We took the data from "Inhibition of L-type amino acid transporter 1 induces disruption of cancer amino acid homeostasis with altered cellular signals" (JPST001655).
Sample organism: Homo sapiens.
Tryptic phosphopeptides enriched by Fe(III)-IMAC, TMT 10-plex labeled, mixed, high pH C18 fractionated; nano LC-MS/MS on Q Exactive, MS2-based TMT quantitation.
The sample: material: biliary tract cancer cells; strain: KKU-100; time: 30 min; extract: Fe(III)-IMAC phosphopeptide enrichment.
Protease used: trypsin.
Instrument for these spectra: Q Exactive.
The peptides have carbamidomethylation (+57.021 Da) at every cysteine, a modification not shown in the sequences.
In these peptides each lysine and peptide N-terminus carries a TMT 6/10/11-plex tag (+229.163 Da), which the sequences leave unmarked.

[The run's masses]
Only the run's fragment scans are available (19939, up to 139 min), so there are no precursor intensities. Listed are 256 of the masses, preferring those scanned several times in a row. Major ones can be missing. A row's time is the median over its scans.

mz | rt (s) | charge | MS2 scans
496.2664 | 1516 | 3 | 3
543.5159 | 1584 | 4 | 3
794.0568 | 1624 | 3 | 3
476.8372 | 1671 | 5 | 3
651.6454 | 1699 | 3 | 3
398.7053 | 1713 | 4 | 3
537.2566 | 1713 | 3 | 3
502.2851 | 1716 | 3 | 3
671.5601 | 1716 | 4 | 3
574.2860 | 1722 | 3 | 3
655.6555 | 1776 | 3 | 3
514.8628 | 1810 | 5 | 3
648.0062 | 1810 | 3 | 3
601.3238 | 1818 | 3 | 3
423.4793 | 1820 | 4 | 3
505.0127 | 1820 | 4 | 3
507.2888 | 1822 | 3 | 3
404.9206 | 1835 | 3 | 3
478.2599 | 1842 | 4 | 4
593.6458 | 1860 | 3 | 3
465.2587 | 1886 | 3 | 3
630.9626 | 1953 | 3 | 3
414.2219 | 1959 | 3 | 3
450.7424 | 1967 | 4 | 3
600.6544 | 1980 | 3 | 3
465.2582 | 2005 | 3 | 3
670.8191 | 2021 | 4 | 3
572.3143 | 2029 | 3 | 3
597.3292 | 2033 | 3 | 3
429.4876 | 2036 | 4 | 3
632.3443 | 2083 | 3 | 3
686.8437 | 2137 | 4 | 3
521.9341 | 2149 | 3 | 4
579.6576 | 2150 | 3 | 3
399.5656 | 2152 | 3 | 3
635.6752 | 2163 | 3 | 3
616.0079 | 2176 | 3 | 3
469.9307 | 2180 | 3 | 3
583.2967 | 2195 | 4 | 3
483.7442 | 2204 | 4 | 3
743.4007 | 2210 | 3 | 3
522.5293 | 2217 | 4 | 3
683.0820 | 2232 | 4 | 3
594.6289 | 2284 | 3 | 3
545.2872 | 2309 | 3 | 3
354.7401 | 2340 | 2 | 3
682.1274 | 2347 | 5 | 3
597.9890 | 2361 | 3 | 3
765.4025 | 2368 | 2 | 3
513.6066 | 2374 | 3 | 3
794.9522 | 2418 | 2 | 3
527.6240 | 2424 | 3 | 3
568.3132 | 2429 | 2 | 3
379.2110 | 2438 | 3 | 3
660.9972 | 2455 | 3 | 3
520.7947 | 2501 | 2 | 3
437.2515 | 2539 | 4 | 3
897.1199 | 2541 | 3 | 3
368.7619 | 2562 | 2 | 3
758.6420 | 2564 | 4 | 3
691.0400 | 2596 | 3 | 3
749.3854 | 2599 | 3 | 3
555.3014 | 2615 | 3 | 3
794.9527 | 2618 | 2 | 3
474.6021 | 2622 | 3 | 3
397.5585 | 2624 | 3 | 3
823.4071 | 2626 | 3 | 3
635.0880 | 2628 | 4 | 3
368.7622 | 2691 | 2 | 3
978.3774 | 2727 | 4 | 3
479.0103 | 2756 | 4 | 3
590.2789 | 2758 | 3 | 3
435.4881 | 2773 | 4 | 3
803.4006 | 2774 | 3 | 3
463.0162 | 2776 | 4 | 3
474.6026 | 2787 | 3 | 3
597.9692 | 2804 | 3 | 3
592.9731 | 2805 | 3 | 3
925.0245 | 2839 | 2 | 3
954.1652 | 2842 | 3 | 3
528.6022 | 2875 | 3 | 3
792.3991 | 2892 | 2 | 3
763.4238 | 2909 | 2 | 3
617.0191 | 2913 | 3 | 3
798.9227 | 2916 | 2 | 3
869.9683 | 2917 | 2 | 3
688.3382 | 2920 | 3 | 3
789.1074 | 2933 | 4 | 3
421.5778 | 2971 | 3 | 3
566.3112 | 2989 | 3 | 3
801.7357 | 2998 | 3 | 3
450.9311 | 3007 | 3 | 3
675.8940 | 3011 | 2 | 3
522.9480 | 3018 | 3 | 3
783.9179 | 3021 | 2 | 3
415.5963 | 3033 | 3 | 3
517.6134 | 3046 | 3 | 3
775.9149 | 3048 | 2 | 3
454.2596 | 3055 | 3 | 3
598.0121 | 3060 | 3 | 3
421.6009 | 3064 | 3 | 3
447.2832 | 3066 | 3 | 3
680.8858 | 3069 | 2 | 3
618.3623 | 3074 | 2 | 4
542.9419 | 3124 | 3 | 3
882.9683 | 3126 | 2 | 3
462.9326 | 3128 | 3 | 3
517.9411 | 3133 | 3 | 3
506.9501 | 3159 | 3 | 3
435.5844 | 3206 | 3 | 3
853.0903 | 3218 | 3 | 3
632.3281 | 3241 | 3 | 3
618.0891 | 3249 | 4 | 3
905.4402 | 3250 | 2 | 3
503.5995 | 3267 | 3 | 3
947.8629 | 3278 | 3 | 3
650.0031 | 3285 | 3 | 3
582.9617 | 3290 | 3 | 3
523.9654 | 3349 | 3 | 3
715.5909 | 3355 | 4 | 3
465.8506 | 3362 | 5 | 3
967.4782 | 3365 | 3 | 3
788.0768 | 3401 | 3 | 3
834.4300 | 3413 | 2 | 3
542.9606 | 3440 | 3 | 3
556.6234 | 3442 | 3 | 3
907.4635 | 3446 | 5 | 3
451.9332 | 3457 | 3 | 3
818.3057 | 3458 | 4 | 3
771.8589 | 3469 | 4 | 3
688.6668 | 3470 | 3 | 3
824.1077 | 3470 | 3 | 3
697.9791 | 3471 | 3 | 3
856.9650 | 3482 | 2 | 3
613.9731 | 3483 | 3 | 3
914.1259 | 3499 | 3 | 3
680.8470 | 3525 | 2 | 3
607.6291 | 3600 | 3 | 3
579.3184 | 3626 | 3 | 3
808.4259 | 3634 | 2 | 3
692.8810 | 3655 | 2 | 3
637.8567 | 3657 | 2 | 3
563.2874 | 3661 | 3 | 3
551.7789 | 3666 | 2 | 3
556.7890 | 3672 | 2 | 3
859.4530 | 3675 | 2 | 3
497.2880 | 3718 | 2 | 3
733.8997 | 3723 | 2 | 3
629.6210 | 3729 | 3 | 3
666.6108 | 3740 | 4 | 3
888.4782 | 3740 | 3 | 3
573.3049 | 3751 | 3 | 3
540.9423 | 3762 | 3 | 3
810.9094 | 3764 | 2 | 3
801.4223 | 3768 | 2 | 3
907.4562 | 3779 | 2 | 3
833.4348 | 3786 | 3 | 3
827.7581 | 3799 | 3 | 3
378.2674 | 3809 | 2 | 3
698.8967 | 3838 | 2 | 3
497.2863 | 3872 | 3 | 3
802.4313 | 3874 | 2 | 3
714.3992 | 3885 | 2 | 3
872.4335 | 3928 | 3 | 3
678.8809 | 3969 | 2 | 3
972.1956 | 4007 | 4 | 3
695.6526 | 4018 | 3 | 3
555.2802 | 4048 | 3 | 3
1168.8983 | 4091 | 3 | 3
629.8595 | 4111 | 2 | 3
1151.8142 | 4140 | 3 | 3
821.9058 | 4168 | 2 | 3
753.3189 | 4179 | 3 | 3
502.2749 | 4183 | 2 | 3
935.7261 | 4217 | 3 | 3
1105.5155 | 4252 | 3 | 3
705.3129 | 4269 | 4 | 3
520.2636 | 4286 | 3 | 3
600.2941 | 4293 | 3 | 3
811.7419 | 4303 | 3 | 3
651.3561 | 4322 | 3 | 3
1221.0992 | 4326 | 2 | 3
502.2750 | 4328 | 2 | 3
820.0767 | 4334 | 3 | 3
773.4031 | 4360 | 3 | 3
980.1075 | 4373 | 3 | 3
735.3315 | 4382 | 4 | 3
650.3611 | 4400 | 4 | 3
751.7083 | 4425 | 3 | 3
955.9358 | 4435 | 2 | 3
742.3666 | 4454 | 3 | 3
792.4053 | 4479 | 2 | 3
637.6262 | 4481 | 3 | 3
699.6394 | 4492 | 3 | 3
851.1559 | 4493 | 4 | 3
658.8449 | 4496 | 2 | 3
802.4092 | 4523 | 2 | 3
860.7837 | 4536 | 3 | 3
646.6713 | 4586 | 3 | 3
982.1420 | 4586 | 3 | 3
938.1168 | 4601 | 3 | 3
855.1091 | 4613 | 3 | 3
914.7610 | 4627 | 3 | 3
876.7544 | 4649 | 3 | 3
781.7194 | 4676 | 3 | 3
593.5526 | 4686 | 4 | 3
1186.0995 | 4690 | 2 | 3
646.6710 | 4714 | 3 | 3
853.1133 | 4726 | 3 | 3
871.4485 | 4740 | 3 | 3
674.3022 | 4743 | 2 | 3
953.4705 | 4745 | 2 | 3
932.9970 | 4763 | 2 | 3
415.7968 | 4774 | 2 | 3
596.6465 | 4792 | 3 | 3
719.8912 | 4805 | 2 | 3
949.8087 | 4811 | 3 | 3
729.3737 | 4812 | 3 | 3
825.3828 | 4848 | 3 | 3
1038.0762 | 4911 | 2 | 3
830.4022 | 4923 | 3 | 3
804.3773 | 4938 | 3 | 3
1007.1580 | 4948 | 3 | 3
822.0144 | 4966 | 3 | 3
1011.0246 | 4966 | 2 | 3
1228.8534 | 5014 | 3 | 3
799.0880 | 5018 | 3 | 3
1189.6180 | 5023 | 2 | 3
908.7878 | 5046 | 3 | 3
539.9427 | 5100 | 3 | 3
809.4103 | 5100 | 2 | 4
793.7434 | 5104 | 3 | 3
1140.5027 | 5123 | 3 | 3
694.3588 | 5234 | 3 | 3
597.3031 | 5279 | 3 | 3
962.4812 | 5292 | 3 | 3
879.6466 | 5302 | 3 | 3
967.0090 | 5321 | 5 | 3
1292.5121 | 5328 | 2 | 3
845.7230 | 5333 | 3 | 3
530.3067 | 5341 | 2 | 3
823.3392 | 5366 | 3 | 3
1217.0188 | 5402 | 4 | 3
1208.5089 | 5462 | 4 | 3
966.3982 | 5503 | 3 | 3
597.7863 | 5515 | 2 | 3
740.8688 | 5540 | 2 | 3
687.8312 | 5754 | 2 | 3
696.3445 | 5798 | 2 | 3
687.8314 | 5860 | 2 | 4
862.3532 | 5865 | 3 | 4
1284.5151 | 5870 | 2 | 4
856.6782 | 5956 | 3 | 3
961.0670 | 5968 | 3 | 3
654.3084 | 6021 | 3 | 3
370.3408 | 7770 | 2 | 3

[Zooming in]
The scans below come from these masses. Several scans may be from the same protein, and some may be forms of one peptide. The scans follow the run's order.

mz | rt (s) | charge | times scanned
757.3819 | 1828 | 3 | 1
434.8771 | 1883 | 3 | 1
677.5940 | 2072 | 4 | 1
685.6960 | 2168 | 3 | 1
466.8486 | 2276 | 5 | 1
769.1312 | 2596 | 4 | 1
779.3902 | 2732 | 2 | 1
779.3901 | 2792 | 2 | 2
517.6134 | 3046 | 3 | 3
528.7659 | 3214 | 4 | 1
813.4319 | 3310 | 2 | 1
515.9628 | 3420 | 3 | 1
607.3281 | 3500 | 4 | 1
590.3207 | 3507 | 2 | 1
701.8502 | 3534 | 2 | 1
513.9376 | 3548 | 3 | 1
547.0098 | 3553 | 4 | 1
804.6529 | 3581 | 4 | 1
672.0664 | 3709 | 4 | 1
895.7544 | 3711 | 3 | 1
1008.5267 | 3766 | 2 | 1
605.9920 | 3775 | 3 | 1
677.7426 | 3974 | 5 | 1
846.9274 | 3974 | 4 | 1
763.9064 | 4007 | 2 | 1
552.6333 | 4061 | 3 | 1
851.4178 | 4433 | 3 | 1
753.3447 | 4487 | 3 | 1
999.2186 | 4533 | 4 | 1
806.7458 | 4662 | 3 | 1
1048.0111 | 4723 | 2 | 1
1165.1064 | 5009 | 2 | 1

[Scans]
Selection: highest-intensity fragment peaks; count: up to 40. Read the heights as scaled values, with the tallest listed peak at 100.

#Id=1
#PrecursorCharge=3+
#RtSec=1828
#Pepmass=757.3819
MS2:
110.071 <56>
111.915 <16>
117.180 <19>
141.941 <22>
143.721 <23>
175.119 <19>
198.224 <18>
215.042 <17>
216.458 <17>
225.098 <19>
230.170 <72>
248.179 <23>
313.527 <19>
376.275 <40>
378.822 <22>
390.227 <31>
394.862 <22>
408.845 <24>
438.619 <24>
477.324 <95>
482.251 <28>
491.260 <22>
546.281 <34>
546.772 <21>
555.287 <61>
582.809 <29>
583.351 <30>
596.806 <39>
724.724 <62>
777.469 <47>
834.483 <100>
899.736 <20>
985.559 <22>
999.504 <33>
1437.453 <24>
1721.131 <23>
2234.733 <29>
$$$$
Putative IDs: {"GRASSHSS[Phospho]QTQGGGSVTK": 0.35, "GRASSHS[Phospho]SQTQGGGSVTK": 0.20, "GRAS[Phospho]SHSSQTQGGGSVTK": 0.20, "GRASS[Phospho]HSSQTQGGGSVTK": 0.10}
Protein: Prelamin-A/C (LMNA, P02545)
Fragment matches under the best match: imm(H) = 110.071; int(SH) = 225.098; tag ion = 230.170; y1 = 376.275; y2 = 477.324; b8-98^2 = 491.260; b9-98^2 = 555.287; b4-18 = 583.351; parent-98^3 = 724.724; y6 = 777.469; y7 = 834.483

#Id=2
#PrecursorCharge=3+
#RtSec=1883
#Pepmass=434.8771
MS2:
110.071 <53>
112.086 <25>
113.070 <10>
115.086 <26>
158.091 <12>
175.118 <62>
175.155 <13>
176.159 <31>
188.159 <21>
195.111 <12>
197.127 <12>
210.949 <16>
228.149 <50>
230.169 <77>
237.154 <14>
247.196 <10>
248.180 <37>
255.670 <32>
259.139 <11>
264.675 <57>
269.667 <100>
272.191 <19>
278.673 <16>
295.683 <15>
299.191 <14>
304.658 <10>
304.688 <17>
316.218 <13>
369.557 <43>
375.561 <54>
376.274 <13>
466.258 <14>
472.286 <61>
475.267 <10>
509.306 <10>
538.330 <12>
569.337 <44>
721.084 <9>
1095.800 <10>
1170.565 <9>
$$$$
Putative IDs: unknown

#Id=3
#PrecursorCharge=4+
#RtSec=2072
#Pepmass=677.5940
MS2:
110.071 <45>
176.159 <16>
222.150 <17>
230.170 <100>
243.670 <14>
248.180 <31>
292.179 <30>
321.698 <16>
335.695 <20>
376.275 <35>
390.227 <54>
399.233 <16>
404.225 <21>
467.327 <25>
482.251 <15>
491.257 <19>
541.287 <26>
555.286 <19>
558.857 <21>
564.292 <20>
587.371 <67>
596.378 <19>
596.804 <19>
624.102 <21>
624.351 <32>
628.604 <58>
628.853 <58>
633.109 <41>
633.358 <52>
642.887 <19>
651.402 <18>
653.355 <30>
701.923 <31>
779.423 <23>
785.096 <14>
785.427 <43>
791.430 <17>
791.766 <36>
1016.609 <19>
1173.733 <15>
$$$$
Putative IDs: {"GRAS[Phospho]SHSSQTQGGGS[Phospho]VTKK": 0.70, "GRAS[Phospho]SHSSQTQGGGSVT[Phospho]KK": 0.10, "GRASS[Phospho]HSSQTQGGGS[Phospho]VTKK": 0.10}
Protein: Prelamin-A/C (LMNA, P02545)
Fragment matches under the best match: imm(H) = 110.071; b2^2 = 222.150; tag ion = 230.170; b4-98^2 = 292.179; b5-98^2 = 335.695; y1 = 376.275; b6-98^2 = 404.225; y4^2 = 467.327; b8-98^2 = 491.257; b9-98^2 = 555.286; y7-98^2 = 558.857; y8-98^2 = 587.371; y9-98^2 = 651.402; y10-98^2 = 701.923; y8-98 = 1173.733

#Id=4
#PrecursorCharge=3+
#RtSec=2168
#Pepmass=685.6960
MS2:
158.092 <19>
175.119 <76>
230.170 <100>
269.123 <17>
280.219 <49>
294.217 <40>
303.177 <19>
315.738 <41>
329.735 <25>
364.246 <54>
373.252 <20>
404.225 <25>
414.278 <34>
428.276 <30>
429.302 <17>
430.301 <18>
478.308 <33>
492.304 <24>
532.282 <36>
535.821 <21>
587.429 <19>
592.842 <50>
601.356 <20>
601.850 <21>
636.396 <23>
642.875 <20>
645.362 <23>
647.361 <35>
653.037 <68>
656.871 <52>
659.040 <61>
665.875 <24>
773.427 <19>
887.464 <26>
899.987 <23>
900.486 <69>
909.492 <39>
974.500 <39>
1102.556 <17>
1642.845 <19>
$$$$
Putative IDs: {"KAS[Phospho]QQSNQIQTQR": 0.99}
Protein: CTD small phosphatase-like protein 2 (CTDSPL2, Q05D32)
Fragment matches: y1-17 = 158.092; y1 = 175.119; tag ion = 230.170; b1^2 = 294.217; y2 = 303.177; b2^2 = 329.735; b3-98^2 = 364.246; y3 = 404.225; b4-98^2 = 428.276; b5-98^2 = 492.304; y4 = 532.282; b6-98^2 = 535.821; b1 = 587.429; b7-98^2 = 592.842; y5 = 645.362; parent-98^3 = 653.037; b8-98^2 = 656.871; y6 = 773.427; y7 = 887.464; y8 = 974.500; y9 = 1102.556

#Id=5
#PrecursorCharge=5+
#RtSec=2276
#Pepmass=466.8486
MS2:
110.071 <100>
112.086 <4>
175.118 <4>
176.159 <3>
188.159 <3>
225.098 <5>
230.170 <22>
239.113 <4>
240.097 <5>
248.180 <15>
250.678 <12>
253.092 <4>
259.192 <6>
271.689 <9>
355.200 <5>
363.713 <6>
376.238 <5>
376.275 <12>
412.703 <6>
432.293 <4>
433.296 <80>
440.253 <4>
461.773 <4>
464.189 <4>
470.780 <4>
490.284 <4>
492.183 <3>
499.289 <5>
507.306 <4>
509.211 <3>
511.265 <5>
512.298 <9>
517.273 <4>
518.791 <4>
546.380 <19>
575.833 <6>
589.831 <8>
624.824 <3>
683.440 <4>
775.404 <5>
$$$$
Putative IDs: {"RRS[Phospho]DLTTHQQDHLGK": 0.98}
Protein: Zinc finger protein 691 (ZNF691, Q5VV52)
Fragment matches: imm(H) = 110.071; imm(R-17) = 112.086; int(DH-28) = 225.098; tag ion = 230.170; int(TH) = 239.113; int(DH) = 253.092; b2^2 = 271.689; b4-98^2 = 363.713; y1 = 376.275; b4^2 = 412.703; y2 = 433.296; b6-98^2 = 470.780; int(HQQD) = 509.211; y7-18^2 = 518.791; y3 = 546.380; b8-98^2 = 589.831; y4 = 683.440; b11-98^2 = 775.404

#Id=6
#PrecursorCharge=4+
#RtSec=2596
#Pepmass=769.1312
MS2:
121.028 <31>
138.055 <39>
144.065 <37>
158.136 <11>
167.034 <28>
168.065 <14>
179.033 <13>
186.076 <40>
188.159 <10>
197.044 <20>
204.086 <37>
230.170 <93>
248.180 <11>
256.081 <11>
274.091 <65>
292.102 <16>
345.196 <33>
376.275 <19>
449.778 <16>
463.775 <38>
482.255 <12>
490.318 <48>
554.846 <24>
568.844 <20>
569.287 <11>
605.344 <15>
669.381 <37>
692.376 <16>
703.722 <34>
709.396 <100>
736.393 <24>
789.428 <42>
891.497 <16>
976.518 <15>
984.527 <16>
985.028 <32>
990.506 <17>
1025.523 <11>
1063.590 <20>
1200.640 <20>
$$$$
Putative IDs: {"DHSKPISNPSDNK with O-linked sugar of composition HexNAc1Hex1NeuAc2 (+947.323 Da); the site is not settled": 0.90}
Protein: Trans-Golgi network integral membrane protein 2 (TGOLN2, O43493)
Fragment matches: HexNAc fragment = 138.055; HexNAc fragment = 144.065; HexNAc-2H2O = 168.065; HexNAc-H2O = 186.076; HexNAc = 204.086; tag ion = 230.170; NeuAc-H2O = 274.091; NeuAc = 292.102; b1 = 345.196; y1 = 376.275; b4^2 = 463.775; b2 = 482.255; y2 = 490.318; b6^2 = 568.844; b3 = 569.287; y3 = 605.344; b8^2 = 669.381; y4 = 692.376; b9-17^2 = 709.396; y5 = 789.428; y12^2 = 891.497; y7 = 990.506; Y0^2 = 1063.590; y9 = 1200.640

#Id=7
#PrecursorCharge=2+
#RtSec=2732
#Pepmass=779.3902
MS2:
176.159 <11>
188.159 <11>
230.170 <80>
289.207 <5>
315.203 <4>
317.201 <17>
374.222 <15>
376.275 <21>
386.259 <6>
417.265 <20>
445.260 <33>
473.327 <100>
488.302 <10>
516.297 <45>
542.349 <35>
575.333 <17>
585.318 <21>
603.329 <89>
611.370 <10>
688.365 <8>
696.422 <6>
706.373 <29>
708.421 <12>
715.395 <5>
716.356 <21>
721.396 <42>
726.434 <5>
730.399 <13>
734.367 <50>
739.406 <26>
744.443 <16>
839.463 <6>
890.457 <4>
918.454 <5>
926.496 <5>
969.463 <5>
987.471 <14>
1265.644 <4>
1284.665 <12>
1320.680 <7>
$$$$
Putative IDs: {"SGAASMPSS[Phospho]PK": 0.99}
Protein: Pleckstrin homology-like domain family B member 2 (PHLDB2, Q86SQ0)
Fragment matches: tag ion = 230.170; a1 = 289.207; b1 = 317.201; b2 = 374.222; y1 = 376.275; a3 = 417.265; b3 = 445.260; y2 = 473.327; a4 = 488.302; b4 = 516.297; y3-98 = 542.349; a5 = 575.333; b5-18 = 585.318; b5 = 603.329; a6 = 706.373; b6-18 = 716.356; y5-98 = 726.434; parent-98^2 = 730.399; b6 = 734.367; a8 = 890.457; b8 = 918.454; b9-98 = 987.471

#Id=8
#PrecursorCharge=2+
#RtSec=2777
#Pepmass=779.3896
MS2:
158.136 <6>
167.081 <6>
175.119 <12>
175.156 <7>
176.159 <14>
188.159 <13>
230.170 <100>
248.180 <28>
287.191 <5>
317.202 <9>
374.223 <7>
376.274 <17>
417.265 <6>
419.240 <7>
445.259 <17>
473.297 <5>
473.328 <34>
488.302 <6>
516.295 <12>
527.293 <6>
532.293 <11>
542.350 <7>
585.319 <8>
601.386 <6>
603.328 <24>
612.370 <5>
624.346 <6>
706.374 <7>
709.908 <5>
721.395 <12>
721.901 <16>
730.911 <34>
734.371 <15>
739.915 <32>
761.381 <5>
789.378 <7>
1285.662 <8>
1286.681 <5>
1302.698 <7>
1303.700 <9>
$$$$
The same precursor as scan 7. Recurring here: that scan's b1, b2, b3, b4, b5, b6, y1 and y2.
Putative IDs: {"SGAASMPSS[Phospho]PK": 0.90, "SGAASMPS[Phospho]SPK": 0.05}
Protein: Pleckstrin homology-like domain family B member 2 (PHLDB2, Q86SQ0)
Fragment matches under the best match: tag ion = 230.170; b1 = 317.202; b2 = 374.223; y1 = 376.274; a3 = 417.265; b3 = 445.259; y2 = 473.328; a4 = 488.302; b4 = 516.295; y3-98 = 542.350; b5-18 = 585.319; b5 = 603.328; a6 = 706.374; b6 = 734.371

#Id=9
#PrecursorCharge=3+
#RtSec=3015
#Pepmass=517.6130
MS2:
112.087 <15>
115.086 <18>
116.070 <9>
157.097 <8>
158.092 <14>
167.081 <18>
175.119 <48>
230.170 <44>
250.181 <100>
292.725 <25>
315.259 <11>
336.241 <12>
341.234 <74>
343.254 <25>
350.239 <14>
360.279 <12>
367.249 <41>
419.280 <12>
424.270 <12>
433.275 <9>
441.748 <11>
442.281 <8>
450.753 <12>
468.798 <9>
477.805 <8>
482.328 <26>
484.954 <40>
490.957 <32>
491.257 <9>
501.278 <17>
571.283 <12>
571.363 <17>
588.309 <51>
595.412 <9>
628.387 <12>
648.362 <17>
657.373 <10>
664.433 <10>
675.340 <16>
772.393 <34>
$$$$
Putative IDs: {"LRLS[Phospho]PSPTSQR": 0.99}
Protein: Prelamin-A/C (LMNA, P02545)
Fragment matches: imm(R-17) = 112.087; y1-17 = 158.092; y1 = 175.119; tag ion = 230.170; b2^2 = 250.181; a1 = 315.259; b4-98^2 = 341.234; b1 = 343.254; b6-98^2 = 433.275; b2-17 = 482.328; parent-98^3 = 484.954; y4 = 491.257; y5-17 = 571.283; y5 = 588.309; b3-17 = 595.412; y6 = 675.340; y7 = 772.393

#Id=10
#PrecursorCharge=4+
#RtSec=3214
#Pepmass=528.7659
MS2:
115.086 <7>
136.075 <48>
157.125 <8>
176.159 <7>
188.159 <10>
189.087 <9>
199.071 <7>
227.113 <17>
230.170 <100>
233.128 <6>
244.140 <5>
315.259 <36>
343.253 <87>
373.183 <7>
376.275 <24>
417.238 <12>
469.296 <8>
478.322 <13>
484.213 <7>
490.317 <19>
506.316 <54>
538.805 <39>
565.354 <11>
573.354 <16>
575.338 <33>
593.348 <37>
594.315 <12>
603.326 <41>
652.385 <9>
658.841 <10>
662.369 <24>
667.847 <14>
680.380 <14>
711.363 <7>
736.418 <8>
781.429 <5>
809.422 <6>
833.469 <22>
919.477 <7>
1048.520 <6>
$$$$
Putative IDs: {"LYSSEESRPYT[Phospho]NK": 0.99}
Protein: Cyclin-dependent kinase 13 (CDK13, Q14004)
Fragment matches: imm(Y) = 136.075; tag ion = 230.170; int(SR) = 244.140; a1 = 315.259; b1 = 343.253; int(ESR) = 373.183; y1 = 376.275; y5-98^2 = 417.238; a2 = 478.322; y2 = 490.317; b2 = 506.316; y7-98^2 = 538.805; a3 = 565.354; y3-98 = 573.354; b3-18 = 575.338; b3 = 593.348; y8-98^2 = 603.326; a4 = 652.385; b4-18 = 662.369; y9-98^2 = 667.847; b4 = 680.380; y10-98^2 = 711.363; y4-98 = 736.418; a5 = 781.429; b5 = 809.422; y5-98 = 833.469

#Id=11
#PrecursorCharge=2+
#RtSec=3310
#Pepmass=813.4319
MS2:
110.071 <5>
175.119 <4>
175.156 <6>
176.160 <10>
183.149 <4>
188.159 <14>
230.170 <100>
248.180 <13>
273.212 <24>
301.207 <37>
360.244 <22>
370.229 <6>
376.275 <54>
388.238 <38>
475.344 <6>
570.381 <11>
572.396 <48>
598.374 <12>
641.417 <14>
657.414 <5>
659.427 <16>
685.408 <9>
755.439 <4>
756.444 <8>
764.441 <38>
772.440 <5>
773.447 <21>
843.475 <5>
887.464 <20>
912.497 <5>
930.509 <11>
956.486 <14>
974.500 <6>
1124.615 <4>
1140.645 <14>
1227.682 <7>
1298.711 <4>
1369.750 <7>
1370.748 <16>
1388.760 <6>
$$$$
Putative IDs: {"ASPLSSDS[Phospho]PVK": 0.99}
Protein: C2 domain-containing protein 2 (C2CD2, Q9Y426)
Fragment matches: tag ion = 230.170; a1 = 273.212; b1 = 301.207; a2 = 360.244; b2-18 = 370.229; y1 = 376.275; b2 = 388.238; y2 = 475.344; a4 = 570.381; y3 = 572.396; b4 = 598.374; y4-98 = 641.417; a5 = 657.414; b5 = 685.408; y5-98 = 756.444; parent-98^2 = 764.441; b6 = 772.440; y6-98 = 843.475; b7 = 887.464; y7-98 = 930.509; b8-98 = 956.486; y9-98 = 1140.645; y10-98 = 1227.682

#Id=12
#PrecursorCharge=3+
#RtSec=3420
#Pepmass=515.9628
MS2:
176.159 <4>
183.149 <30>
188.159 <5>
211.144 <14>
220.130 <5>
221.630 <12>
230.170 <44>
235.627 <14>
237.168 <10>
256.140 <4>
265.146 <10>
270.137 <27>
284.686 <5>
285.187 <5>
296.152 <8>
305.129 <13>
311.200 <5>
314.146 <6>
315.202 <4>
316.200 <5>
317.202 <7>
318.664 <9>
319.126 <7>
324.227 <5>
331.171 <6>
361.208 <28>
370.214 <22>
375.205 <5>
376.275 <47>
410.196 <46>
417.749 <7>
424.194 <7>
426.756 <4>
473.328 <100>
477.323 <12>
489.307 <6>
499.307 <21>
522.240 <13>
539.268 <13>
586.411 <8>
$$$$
Putative IDs: {"SSYLS[Phospho]ILPK": 0.35, "SSY[Phospho]LSILPK": 0.30, "SS[Phospho]YLSILPK": 0.30}
Protein: Pleckstrin homology-like domain family B member 2 (PHLDB2, Q86SQ0)
Fragment matches under the best match: tag ion = 230.170; y2^2 = 237.168; b1 = 317.202; int(ILP) = 324.227; y1 = 376.275; y2 = 473.328; y3 = 586.411

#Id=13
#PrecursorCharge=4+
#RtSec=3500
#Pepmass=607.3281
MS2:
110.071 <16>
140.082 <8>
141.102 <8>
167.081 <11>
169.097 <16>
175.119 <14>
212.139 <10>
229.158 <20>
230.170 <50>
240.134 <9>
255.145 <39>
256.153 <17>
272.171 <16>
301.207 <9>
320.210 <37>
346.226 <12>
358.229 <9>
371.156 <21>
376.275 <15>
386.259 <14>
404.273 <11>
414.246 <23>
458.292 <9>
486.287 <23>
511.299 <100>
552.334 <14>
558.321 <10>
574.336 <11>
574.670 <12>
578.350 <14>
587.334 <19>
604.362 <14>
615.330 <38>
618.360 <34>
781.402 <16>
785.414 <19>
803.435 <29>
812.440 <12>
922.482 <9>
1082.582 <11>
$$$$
Putative IDs: {"AGQEPS[Phospho]PKPGTDVIPAAPR": 0.95}
Protein: FLYWCH-type zinc finger-containing protein 1 (FLYWCH1, Q4VC44)
Fragment matches: int(PA-28) = 141.102; int(PA) = 169.097; y1 = 175.119; tag ion = 230.170; int(PAA) = 240.134; y2-17 = 255.145; y5^2 = 256.153; y2 = 272.171; b1 = 301.207; b2 = 358.229; int(PGTD) = 371.156; y4 = 414.246; a3 = 458.292; b3 = 486.287; y5 = 511.299; a4 = 587.334; b4 = 615.330; b8-98^2 = 618.360; b6-98 = 781.402; b12-98^2 = 803.435

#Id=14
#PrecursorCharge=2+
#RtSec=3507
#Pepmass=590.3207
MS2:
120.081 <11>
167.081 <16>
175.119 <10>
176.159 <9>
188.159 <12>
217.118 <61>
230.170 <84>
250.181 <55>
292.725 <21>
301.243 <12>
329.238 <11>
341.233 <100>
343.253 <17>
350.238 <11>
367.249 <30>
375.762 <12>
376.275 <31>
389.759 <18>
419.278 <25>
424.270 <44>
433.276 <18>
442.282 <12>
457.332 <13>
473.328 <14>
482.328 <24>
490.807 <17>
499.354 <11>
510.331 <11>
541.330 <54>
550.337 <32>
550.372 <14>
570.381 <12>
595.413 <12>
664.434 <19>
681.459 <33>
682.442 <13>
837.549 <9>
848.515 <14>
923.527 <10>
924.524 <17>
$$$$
Putative IDs: {"LRLS[Phospho]PSPT": 0.75, "LRLSPS[Phospho]PT": 0.20}
Protein: Prelamin-A/C (LMNA, P02545)
Fragment matches under the best match: y2 = 217.118; tag ion = 230.170; b4-98^2 = 341.233; b1 = 343.253; b5-98^2 = 389.759; b6-98^2 = 433.276; b2-17 = 482.328; b2 = 499.354; parent-98^2 = 541.330; b3-17 = 595.413; b4-98 = 681.459

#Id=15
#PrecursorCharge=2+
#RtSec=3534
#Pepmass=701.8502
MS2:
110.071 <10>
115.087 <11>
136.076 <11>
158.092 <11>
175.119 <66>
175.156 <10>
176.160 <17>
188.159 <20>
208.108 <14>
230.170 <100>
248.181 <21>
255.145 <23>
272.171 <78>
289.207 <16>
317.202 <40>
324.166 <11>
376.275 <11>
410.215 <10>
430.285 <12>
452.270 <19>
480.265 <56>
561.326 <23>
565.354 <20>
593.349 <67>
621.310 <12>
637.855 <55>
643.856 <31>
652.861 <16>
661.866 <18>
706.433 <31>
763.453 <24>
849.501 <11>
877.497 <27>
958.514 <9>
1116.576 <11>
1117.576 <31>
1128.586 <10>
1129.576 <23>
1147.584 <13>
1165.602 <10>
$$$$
Putative IDs: {"SYLLGNSS[Phospho]PR": 0.95}
Protein: Prelamin-A/C (LMNA, P02545)
Fragment matches: imm(Y) = 136.076; y1-17 = 158.092; y1 = 175.119; tag ion = 230.170; y2-17 = 255.145; y2 = 272.171; a1 = 289.207; b1 = 317.202; a2 = 452.270; b2 = 480.265; a3 = 565.354; b3 = 593.349; parent-98^2 = 652.861; b4 = 706.433; b5 = 763.453; a6 = 849.501; b6 = 877.497

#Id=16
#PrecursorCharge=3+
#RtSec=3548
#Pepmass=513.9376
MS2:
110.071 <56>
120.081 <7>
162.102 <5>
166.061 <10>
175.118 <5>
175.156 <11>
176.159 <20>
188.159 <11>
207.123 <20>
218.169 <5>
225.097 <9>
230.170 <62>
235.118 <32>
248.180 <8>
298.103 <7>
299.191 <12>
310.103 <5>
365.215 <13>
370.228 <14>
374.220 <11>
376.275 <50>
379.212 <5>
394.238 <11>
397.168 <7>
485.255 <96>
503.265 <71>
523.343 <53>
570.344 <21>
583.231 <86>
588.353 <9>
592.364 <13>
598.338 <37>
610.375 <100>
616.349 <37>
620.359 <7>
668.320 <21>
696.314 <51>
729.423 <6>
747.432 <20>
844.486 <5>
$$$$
Putative IDs: {"S[Phospho]ADLPHSFK": 0.99}
Protein: FYVE, RhoGEF and PH domain-containing protein 4 (FGD4, Q96M96)
Fragment matches: imm(H) = 110.071; imm(F) = 120.081; int(PH-28) = 207.123; int(HS) = 225.097; tag ion = 230.170; int(PH) = 235.118; y4-18^2 = 365.215; b2-98 = 370.228; y4^2 = 374.220; y1 = 376.275; b1 = 397.168; b3-98 = 485.255; y2 = 523.343; b3 = 583.231; y3-18 = 592.364; b4-98 = 598.338; y3 = 610.375; a4 = 668.320; b4 = 696.314; y4-18 = 729.423; y4 = 747.432; y5 = 844.486

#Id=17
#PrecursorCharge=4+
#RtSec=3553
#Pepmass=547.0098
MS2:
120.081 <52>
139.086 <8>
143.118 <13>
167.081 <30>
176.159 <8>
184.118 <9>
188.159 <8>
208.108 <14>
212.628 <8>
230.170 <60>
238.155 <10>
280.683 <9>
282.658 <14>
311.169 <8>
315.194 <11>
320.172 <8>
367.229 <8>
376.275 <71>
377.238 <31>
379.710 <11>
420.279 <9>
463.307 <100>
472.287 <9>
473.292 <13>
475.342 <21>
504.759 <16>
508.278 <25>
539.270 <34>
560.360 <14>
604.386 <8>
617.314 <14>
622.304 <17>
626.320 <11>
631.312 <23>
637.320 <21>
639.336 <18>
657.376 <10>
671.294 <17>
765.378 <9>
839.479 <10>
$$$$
Putative IDs: {"FMEQSRS[Phospho]PSVS[Phospho]PSK": 0.90}
Protein: Syndetin (VPS50, Q96JG6)
Fragment matches: imm(F) = 120.081; tag ion = 230.170; y3^2 = 280.683; y4-98^2 = 315.194; y1 = 376.275; b1 = 377.238; y2 = 463.307; b6^2 = 504.759; b2 = 508.278; b7-98^2 = 539.270; y3 = 560.360; b9-98^2 = 631.312; b3 = 637.320; b9-18^2 = 671.294; b4 = 765.378

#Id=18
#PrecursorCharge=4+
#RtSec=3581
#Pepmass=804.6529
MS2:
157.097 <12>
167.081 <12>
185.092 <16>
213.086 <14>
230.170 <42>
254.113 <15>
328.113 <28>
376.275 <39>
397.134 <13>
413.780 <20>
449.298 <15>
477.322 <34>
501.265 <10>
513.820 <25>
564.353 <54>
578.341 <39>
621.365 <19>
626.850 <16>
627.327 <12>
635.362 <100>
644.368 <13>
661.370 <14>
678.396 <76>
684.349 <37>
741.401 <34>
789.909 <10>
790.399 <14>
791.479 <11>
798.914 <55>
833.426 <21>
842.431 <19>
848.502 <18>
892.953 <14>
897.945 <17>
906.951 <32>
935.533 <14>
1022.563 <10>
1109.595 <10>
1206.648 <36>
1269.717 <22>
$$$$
Putative IDs: {"GKLS[Phospho]AEENPDDSEVPSSSGINSTK": 0.99}
Protein: General transcription factor 3C polypeptide 3 (GTF3C3, Q9Y5Q9)
Fragment matches: int(PS-28) = 157.097; int(PS-18) = 167.081; int(PS) = 185.092; int(PD) = 213.086; tag ion = 230.170; int(PDD) = 328.113; y1 = 376.275; b4-98^2 = 413.780; b5-98^2 = 449.298; y2 = 477.322; b6-98^2 = 513.820; y3 = 564.353; b7-98^2 = 578.341; b7^2 = 627.327; b8-98^2 = 635.362; y4-17 = 661.370; y4 = 678.396; b8^2 = 684.349; b10-98^2 = 741.401; y5 = 791.479; b11-98^2 = 798.914; b12-98^2 = 842.431; y6 = 848.502; b13-98^2 = 906.951; y7 = 935.533; y8 = 1022.563; y9 = 1109.595; y10 = 1206.648; b8-98 = 1269.717

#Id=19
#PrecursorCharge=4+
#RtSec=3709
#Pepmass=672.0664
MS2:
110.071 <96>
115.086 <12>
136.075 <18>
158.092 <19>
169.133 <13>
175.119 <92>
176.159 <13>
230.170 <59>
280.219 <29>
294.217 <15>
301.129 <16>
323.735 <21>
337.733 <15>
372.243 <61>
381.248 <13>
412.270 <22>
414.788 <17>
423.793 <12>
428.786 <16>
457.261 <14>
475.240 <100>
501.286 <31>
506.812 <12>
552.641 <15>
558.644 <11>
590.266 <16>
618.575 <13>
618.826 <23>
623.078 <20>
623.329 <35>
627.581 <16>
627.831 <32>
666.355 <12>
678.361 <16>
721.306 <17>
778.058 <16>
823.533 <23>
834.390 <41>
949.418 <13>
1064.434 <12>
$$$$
Putative IDs: {"KSS[Phospho]ISSIS[Phospho]GRDDLMDYHR": 0.25, "KSS[Phospho]IS[Phospho]SISGRDDLMDYHR": 0.25, "KSS[Phospho]ISS[Phospho]ISGRDDLMDYHR": 0.25}
Protein: Pleckstrin homology-like domain family B member 2 (PHLDB2, Q86SQ0), if the peptide is right
Fragment matches under the best match: imm(H) = 110.071; imm(Y) = 136.075; y1-17 = 158.092; y1 = 175.119; tag ion = 230.170; b1^2 = 294.217; int(YH) = 301.129; b2^2 = 337.733; b3-98^2 = 372.243; b4-98^2 = 428.786; y3 = 475.240; y4 = 590.266; y5 = 721.306; y6 = 834.390; y7 = 949.418; y8 = 1064.434

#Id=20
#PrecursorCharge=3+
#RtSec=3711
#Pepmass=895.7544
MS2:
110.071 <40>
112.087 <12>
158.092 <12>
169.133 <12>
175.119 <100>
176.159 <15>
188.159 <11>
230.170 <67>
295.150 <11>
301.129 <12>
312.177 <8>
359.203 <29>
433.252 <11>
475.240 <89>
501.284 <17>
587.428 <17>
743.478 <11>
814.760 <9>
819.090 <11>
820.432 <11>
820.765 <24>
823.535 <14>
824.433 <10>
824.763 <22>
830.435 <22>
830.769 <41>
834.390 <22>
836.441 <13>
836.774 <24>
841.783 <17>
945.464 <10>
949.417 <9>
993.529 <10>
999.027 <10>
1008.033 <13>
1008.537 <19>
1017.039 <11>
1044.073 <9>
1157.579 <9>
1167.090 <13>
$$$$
Putative IDs: {"KSS[Phospho]ISSIS[Phospho]GRDDLMDYHR": 0.15, "KSS[Phospho]IS[Phospho]SISGRDDLMDYHR": 0.15, "KSS[Phospho]ISS[Phospho]ISGRDDLMDYHR": 0.15, "KS[Phospho]SIS[Phospho]SISGRDDLMDYHR": 0.10}
Protein: Pleckstrin homology-like domain family B member 2 (PHLDB2, Q86SQ0), if the peptide is right
Fragment matches under the best match: imm(H) = 110.071; imm(R-17) = 112.087; y1-17 = 158.092; y1 = 175.119; tag ion = 230.170; y2-17 = 295.150; y2 = 312.177; y3 = 475.240; b1 = 587.428; b3-98 = 743.478; b3-17 = 824.433; y6 = 834.390; y7 = 949.417

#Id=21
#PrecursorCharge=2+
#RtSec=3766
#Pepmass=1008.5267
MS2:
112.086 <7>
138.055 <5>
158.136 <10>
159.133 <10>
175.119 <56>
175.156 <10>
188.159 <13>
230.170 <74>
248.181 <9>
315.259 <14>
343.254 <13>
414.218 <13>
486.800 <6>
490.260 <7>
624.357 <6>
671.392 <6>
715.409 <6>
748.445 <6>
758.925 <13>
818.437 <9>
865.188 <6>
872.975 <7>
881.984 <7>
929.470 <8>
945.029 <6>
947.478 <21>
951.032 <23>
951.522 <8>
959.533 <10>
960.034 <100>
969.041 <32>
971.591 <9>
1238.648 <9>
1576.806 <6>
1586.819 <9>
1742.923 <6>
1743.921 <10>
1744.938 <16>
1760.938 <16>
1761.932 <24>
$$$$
Putative IDs: {"LSKS[Phospho]DEQLSSLDR": 0.50, "LS[Phospho]KSDEQLSSLDR": 0.45}
Protein: Rap guanine nucleotide exchange factor 1 (RAPGEF1, Q13905)
Fragment matches under the best match: imm(R-17) = 112.086; y1 = 175.119; tag ion = 230.170; a1 = 315.259; b1 = 343.254; y4 = 490.260; b8-98^2 = 671.392; y7 = 818.437; y8-18 = 929.470; y8 = 947.478; parent-98^2 = 959.533; b5-98 = 971.591

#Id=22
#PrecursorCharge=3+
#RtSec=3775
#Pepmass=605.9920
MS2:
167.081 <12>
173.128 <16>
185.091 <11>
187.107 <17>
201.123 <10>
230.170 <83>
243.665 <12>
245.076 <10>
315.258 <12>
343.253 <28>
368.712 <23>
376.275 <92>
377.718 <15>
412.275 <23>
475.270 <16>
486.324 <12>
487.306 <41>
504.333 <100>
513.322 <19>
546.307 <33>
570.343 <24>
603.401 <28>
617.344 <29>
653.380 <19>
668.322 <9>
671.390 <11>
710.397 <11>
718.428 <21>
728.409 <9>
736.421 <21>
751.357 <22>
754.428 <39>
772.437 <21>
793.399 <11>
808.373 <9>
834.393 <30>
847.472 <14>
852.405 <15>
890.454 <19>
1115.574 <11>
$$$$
Putative IDs: {"LS[Phospho]TGTTVEDVQK": 0.80, "LST[Phospho]GTTVEDVQK": 0.10}
Protein: Pleckstrin homology-like domain family B member 2 (PHLDB2, Q86SQ0)
Fragment matches under the best match: int(TV-28) = 173.128; int(TV) = 201.123; tag ion = 230.170; int(ED) = 245.076; a1 = 315.258; b1 = 343.253; y1 = 376.275; b2-98 = 412.275; y2-18 = 486.324; y2-17 = 487.306; y2 = 504.333; b3-98 = 513.322; b4-98 = 570.343; y3 = 603.401; b4 = 668.322; b5-98 = 671.390; y4 = 718.428; b5-18 = 751.357; b6-98 = 772.437; y5 = 847.472; b6-18 = 852.405; b9-98 = 1115.574

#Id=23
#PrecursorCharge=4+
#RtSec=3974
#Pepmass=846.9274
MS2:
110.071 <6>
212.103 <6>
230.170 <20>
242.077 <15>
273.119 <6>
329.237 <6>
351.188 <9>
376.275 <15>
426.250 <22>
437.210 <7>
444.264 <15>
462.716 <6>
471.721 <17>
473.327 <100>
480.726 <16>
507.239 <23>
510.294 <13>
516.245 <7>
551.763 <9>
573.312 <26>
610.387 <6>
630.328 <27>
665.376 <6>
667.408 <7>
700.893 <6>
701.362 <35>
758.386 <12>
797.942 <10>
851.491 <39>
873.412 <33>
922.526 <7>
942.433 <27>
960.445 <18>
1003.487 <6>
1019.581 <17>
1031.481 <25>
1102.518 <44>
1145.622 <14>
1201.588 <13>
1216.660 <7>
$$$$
Putative IDs: {"VDEGAGDSAAVASGGAQTLALAGS[Phospho]PAPSGHPK": 0.99}
Protein: Opioid growth factor receptor (OGFR, Q9NZT2)
Fragment matches: imm(H) = 110.071; tag ion = 230.170; int(ASGG) = 273.119; b1 = 329.237; y1 = 376.275; y6^2 = 426.250; b2 = 444.264; y2 = 473.327; y8^2 = 510.294; b3 = 573.312; y3 = 610.387; b4 = 630.328; y12-98^2 = 665.376; y4 = 667.408; y13-98^2 = 700.893; b5 = 701.362; b6 = 758.386; y6 = 851.491; b7 = 873.412; y7 = 922.526; b8-18 = 942.433; b8 = 960.445; a9 = 1003.487; y8 = 1019.581; b9 = 1031.481; b10 = 1102.518; y10-98 = 1145.622; b11 = 1201.588; y11-98 = 1216.660

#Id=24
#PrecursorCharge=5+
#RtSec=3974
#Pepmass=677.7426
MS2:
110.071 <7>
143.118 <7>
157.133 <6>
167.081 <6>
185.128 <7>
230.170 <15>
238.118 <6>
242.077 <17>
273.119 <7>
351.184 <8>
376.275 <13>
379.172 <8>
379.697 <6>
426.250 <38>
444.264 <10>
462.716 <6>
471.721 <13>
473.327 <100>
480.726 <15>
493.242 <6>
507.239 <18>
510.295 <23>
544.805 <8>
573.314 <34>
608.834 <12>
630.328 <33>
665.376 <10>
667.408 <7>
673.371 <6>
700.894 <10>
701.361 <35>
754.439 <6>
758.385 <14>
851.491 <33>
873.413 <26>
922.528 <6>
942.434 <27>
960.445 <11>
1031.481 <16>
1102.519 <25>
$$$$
Same neutral mass as scan 23, at another charge and at about the same time. The peaks in common include that scan's b10, y1, y2, y4, y6, y6^2, y7 and y8^2.
Putative IDs: {"VDEGAGDSAAVASGGAQTLALAGS[Phospho]PAPSGHPK": 0.99}
Protein: Opioid growth factor receptor (OGFR, Q9NZT2)
Fragment matches: imm(H) = 110.071; int(LA-28) = 157.133; int(LA) = 185.128; tag ion = 230.170; int(ASGG) = 273.119; y1 = 376.275; int(PSGH) = 379.172; y6^2 = 426.250; b2 = 444.264; y2 = 473.327; y8^2 = 510.295; y9-98^2 = 544.805; y11-98^2 = 608.834; b4 = 630.328; y12-98^2 = 665.376; y4 = 667.408; a5 = 673.371; y13-98^2 = 700.894; b5 = 701.361; y5 = 754.439; b6 = 758.385; y6 = 851.491; b7 = 873.413; y7 = 922.528; b8-18 = 942.434; b8 = 960.445; b9 = 1031.481; b10 = 1102.519

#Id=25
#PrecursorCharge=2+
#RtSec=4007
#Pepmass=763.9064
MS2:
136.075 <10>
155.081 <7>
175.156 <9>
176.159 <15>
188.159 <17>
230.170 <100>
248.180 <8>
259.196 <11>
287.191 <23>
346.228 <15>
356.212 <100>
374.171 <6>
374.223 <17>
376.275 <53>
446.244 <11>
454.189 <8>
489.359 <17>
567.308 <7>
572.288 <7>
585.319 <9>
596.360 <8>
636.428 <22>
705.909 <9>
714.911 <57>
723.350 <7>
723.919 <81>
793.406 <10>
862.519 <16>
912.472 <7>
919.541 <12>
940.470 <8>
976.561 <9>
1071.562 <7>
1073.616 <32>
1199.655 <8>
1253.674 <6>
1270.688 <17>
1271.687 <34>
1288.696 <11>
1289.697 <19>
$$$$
Putative IDs: {"GS[Phospho]PGGPEFLK": 0.99}
Protein: FLYWCH-type zinc finger-containing protein 1 (FLYWCH1, Q4VC44)
Fragment matches: int(PG) = 155.081; tag ion = 230.170; a1 = 259.196; b1 = 287.191; b2-98 = 356.212; int(PEF) = 374.171; y1 = 376.275; b2 = 454.189; y2 = 489.359; b5-98 = 567.308; y3 = 636.428; parent-98^2 = 714.911; b7-98 = 793.406; y5 = 862.519; y6 = 919.541; b8-98 = 940.470; y7 = 976.561; y8 = 1073.616

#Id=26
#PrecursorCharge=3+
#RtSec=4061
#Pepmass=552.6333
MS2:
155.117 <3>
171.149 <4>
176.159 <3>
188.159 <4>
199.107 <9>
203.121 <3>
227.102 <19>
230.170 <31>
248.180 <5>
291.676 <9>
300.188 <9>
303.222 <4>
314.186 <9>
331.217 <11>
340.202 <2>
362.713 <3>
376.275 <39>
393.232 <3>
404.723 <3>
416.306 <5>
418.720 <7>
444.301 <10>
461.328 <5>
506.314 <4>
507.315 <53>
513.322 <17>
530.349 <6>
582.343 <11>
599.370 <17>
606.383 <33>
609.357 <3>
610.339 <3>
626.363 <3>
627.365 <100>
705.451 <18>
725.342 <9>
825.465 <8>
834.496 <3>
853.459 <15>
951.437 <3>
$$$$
Putative IDs: {"TIS[Phospho]NPEVVMK": 0.99}
Protein: Afadin (AFDN, P55196)
Fragment matches: int(PE-28) = 199.107; int(PE) = 227.102; tag ion = 230.170; a1 = 303.222; b1 = 331.217; y1 = 376.275; a2 = 416.306; b2 = 444.301; y2 = 507.315; b3-98 = 513.322; y3 = 606.383; b4-98 = 627.365; y4 = 705.451; b4 = 725.342; y5 = 834.496; b6-98 = 853.459; b6 = 951.437

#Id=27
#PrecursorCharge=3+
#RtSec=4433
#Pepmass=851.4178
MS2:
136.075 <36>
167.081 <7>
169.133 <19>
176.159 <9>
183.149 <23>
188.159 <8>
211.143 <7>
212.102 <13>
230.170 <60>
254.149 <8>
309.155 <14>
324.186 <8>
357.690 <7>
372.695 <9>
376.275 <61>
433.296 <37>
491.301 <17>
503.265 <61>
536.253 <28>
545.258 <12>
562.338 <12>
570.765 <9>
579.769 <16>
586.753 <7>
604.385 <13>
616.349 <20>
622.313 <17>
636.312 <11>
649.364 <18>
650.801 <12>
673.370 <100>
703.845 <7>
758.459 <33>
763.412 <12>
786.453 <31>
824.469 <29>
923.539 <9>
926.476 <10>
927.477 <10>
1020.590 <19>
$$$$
Putative IDs: {"SDRGS[Phospho]GQGDSLYPVGYLDK": 0.50, "S[Phospho]DRGSGQGDSLYPVGYLDK": 0.35, "SDRGSGQGDS[Phospho]LYPVGYLDK": 0.10}
Protein: ER membrane protein complex subunit 4 (EMC4, Q5J8M3)
Fragment matches under the best match: imm(Y) = 136.075; tag ion = 230.170; int(PVG) = 254.149; b5-98^2 = 357.690; y1 = 376.275; y2 = 491.301; b9-98^2 = 536.253; b10-98^2 = 579.769; y3 = 604.385; b11-98^2 = 636.312; y5 = 824.469; y6 = 923.539; y7 = 1020.590

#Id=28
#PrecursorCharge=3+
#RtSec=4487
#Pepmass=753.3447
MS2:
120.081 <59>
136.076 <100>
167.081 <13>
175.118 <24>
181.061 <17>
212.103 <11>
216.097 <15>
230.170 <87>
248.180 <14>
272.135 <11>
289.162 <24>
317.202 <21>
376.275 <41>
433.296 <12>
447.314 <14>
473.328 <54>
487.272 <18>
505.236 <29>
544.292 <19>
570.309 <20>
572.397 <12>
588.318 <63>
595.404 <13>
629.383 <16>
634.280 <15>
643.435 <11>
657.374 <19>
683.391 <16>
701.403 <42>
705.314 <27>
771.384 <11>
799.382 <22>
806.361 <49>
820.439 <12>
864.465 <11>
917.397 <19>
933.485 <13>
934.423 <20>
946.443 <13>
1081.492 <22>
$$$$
Putative IDs: {"STS[Phospho]TLYSQFQTAESENR": 0.55, "ST[Phospho]STLYSQFQTAESENR": 0.25, "STST[Phospho]LYSQFQTAESENR": 0.15}
Protein: Myotubularin-related protein 5 (SBF1, O95248)
Fragment matches under the best match: imm(F) = 120.081; imm(Y) = 136.076; y1 = 175.118; int(SQ) = 216.097; tag ion = 230.170; y2-17 = 272.135; y2 = 289.162; b1 = 317.202; b3-98 = 487.272; y4 = 505.236; b4-98 = 588.318; y5 = 634.280; b5-98 = 701.403; y6 = 705.314; a5 = 771.384; b5 = 799.382; y7 = 806.361; b6-98 = 864.465; y8-17 = 917.397; y8 = 934.423; y9 = 1081.492

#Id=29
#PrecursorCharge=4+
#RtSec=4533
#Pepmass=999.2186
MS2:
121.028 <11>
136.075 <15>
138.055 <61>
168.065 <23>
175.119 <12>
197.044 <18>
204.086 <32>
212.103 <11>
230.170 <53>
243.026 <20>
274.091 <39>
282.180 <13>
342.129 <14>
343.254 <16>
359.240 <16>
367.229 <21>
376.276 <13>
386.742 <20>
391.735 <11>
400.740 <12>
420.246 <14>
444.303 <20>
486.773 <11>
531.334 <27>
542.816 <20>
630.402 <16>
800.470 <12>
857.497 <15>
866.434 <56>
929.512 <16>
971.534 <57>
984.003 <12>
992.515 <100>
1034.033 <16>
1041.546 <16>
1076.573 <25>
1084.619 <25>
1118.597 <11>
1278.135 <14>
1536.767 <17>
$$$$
Putative IDs: {"ITSVS[Phospho]TGNLCTEEQT[Phospho]PPPRPEAYPIPTQTYTR": 0.65, "ITSVST[Phospho]GNLCTEEQT[Phospho]PPPRPEAYPIPTQTYTR": 0.25}
Protein: Afadin (AFDN, P55196)
Fragment matches under the best match: imm(Y) = 136.075; y1 = 175.119; tag ion = 230.170; b1 = 343.254; b2 = 444.303; b3 = 531.334; b4 = 630.402; b6-98 = 800.470; b7-98 = 857.497; y7 = 866.434; b8-98 = 971.534; y17-17^2 = 984.003; y17^2 = 992.515; y18-98^2 = 1034.033; y9 = 1076.573; b9-98 = 1084.619; y13 = 1536.767

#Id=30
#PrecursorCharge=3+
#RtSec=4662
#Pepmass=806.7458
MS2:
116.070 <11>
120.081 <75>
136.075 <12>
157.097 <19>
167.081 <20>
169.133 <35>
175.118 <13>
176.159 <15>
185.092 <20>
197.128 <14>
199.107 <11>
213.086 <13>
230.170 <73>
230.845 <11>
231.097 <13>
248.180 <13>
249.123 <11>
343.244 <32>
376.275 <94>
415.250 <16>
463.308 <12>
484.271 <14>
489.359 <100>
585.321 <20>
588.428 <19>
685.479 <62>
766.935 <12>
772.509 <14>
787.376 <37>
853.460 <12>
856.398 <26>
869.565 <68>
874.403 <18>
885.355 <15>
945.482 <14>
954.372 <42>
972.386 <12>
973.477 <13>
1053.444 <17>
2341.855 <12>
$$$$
Putative IDs: {"ANS[Phospho]TSDSVFTETPSPVLK": 0.75, "ANST[Phospho]SDSVFTETPSPVLK": 0.15, "ANSTS[Phospho]DSVFTETPSPVLK": 0.10}
Protein: Cdc42 effector protein 3 (CDC42EP3, Q9UKI2)
Fragment matches under the best match: imm(F) = 120.081; int(PS-28) = 157.097; int(PS-18) = 167.081; int(PV-28) = 169.133; int(PS) = 185.092; int(PV) = 197.128; int(TP) = 199.107; int(TE-18) = 213.086; tag ion = 230.170; int(TE) = 231.097; int(FT) = 249.123; y4^2 = 343.244; y1 = 376.275; b2 = 415.250; b3-98 = 484.271; y2 = 489.359; b4-98 = 585.321; y3 = 588.428; y4 = 685.479; y5 = 772.509; b6-98 = 787.376; y6 = 869.565; b7-98 = 874.403; b6 = 885.355; b7-18 = 954.372; b7 = 972.386; b8-98 = 973.477; b8-18 = 1053.444

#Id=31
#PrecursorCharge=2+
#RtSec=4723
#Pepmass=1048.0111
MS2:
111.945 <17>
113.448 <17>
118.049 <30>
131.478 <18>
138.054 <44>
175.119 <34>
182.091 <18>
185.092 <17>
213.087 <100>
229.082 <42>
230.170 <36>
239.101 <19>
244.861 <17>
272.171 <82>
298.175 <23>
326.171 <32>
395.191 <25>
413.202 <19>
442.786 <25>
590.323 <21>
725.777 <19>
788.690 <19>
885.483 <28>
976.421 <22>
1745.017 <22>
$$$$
Putative IDs: no peptide assigned

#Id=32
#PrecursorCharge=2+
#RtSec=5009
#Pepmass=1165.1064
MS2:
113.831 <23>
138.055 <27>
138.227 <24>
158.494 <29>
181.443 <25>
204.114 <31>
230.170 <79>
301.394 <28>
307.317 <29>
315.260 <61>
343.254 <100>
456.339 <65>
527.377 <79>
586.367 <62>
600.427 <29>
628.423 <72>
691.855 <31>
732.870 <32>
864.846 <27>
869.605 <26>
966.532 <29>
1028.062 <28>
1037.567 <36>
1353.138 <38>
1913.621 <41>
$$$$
Putative IDs: {"ILATPPQEDAPS[Phospho]VDIANIR": 0.90}
Protein: Transketolase (TKT, P29401)
Fragment matches: tag ion = 230.170; a1 = 315.260; b1 = 343.254; b2 = 456.339; b3 = 527.377; y5 = 586.367; a4 = 600.427; b4 = 628.423; y9-98 = 966.532; y10-98 = 1037.567

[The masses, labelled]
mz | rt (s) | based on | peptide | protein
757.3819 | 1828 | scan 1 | GRASSHSS[Phospho]QTQGGGSVTK (site uncertain) | LMNA
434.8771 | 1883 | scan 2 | no label | -
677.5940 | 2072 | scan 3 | GRAS[Phospho]SHSSQTQGGGS[Phospho]VTKK (site uncertain) | LMNA
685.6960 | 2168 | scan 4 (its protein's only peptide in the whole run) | KAS[Phospho]QQSNQIQTQR | CTDSPL2 (rests on one peptide)
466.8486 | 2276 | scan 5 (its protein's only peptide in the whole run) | RRS[Phospho]DLTTHQQDHLGK | ZNF691 (rests on one peptide)
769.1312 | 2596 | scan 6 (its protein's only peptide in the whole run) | DHSKPISNPSDNK plus O-linked sugar of composition HexNAc1Hex1NeuAc2 (+947.323 Da), site not determined | TGOLN2 (rests on one peptide)
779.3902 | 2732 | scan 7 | SGAASMPSS[Phospho]PK | PHLDB2
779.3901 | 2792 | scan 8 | SGAASMPSS[Phospho]PK (site uncertain) | PHLDB2
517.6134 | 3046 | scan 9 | LRLS[Phospho]PSPTSQR | LMNA
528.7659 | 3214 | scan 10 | LYSSEESRPYT[Phospho]NK | CDK13
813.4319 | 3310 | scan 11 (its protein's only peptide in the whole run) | ASPLSSDS[Phospho]PVK | C2CD2 (rests on one peptide)
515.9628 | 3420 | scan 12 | SSYLS[Phospho]ILPK (site uncertain) | PHLDB2
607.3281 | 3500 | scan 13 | AGQEPS[Phospho]PKPGTDVIPAAPR | FLYWCH1
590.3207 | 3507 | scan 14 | LRLS[Phospho]PSPT (site uncertain) | LMNA
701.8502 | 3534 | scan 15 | SYLLGNSS[Phospho]PR | LMNA
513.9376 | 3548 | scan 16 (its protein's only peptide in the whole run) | S[Phospho]ADLPHSFK | FGD4 (rests on one peptide)
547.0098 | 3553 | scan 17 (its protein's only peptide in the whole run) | FMEQSRS[Phospho]PSVS[Phospho]PSK | VPS50 (rests on one peptide)
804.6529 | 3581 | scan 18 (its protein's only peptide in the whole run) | GKLS[Phospho]AEENPDDSEVPSSSGINSTK | GTF3C3 (rests on one peptide)
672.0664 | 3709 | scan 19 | KSS[Phospho]ISSIS[Phospho]GRDDLMDYHR (only a guess) | PHLDB2, if the peptide is right
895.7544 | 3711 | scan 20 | KSS[Phospho]ISSIS[Phospho]GRDDLMDYHR (only a guess) | PHLDB2, if the peptide is right
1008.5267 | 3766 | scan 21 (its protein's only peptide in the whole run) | LSKS[Phospho]DEQLSSLDR (site uncertain) | RAPGEF1 (rests on one peptide)
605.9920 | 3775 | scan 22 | LS[Phospho]TGTTVEDVQK (site uncertain) | PHLDB2
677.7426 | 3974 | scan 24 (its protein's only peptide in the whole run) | VDEGAGDSAAVASGGAQTLALAGS[Phospho]PAPSGHPK | OGFR (rests on one peptide)
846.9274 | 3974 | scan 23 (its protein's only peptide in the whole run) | VDEGAGDSAAVASGGAQTLALAGS[Phospho]PAPSGHPK | OGFR (rests on one peptide)
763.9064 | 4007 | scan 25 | GS[Phospho]PGGPEFLK | FLYWCH1
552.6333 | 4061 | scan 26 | TIS[Phospho]NPEVVMK | AFDN
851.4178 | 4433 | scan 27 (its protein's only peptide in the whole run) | SDRGS[Phospho]GQGDSLYPVGYLDK (site uncertain) | EMC4 (rests on one peptide)
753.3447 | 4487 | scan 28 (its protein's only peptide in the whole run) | STS[Phospho]TLYSQFQTAESENR (site uncertain) | SBF1 (rests on one peptide)
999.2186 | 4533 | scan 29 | ITSVS[Phospho]TGNLCTEEQT[Phospho]PPPRPEAYPIPTQTYTR (site uncertain) | AFDN
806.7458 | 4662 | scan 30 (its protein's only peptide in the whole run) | ANS[Phospho]TSDSVFTETPSPVLK (site uncertain) | CDC42EP3 (rests on one peptide)
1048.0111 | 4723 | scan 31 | no label | -
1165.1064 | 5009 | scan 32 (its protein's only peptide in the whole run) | ILATPPQEDAPS[Phospho]VDIANIR | TKT (rests on one peptide)

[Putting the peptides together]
- Scans 1, 3, 9, 14 and 15: 5 peptides of Prelamin-A/C (LMNA, P02545). These scans cover residues 387-397, 400-418 and 645-654 of its 664 residues.
- Scans 7, 8, 12 and 22: 3 peptides of Pleckstrin homology-like domain family B member 2 (PHLDB2, Q86SQ0). These scans cover residues 196-206, 467-478 and 565-573 of its 1253 residues. Scans 19 and 20 may belong here too.
- Scans 13 and 25: 2 peptides of FLYWCH-type zinc finger-containing protein 1 (FLYWCH1, Q4VC44). These scans cover residues 16-34 and 502-511 of its 716 residues.
- Scans 26 and 29: 2 peptides of Afadin (AFDN, P55196). These scans cover residues 214-223 and 1197-1228 of its 1824 residues.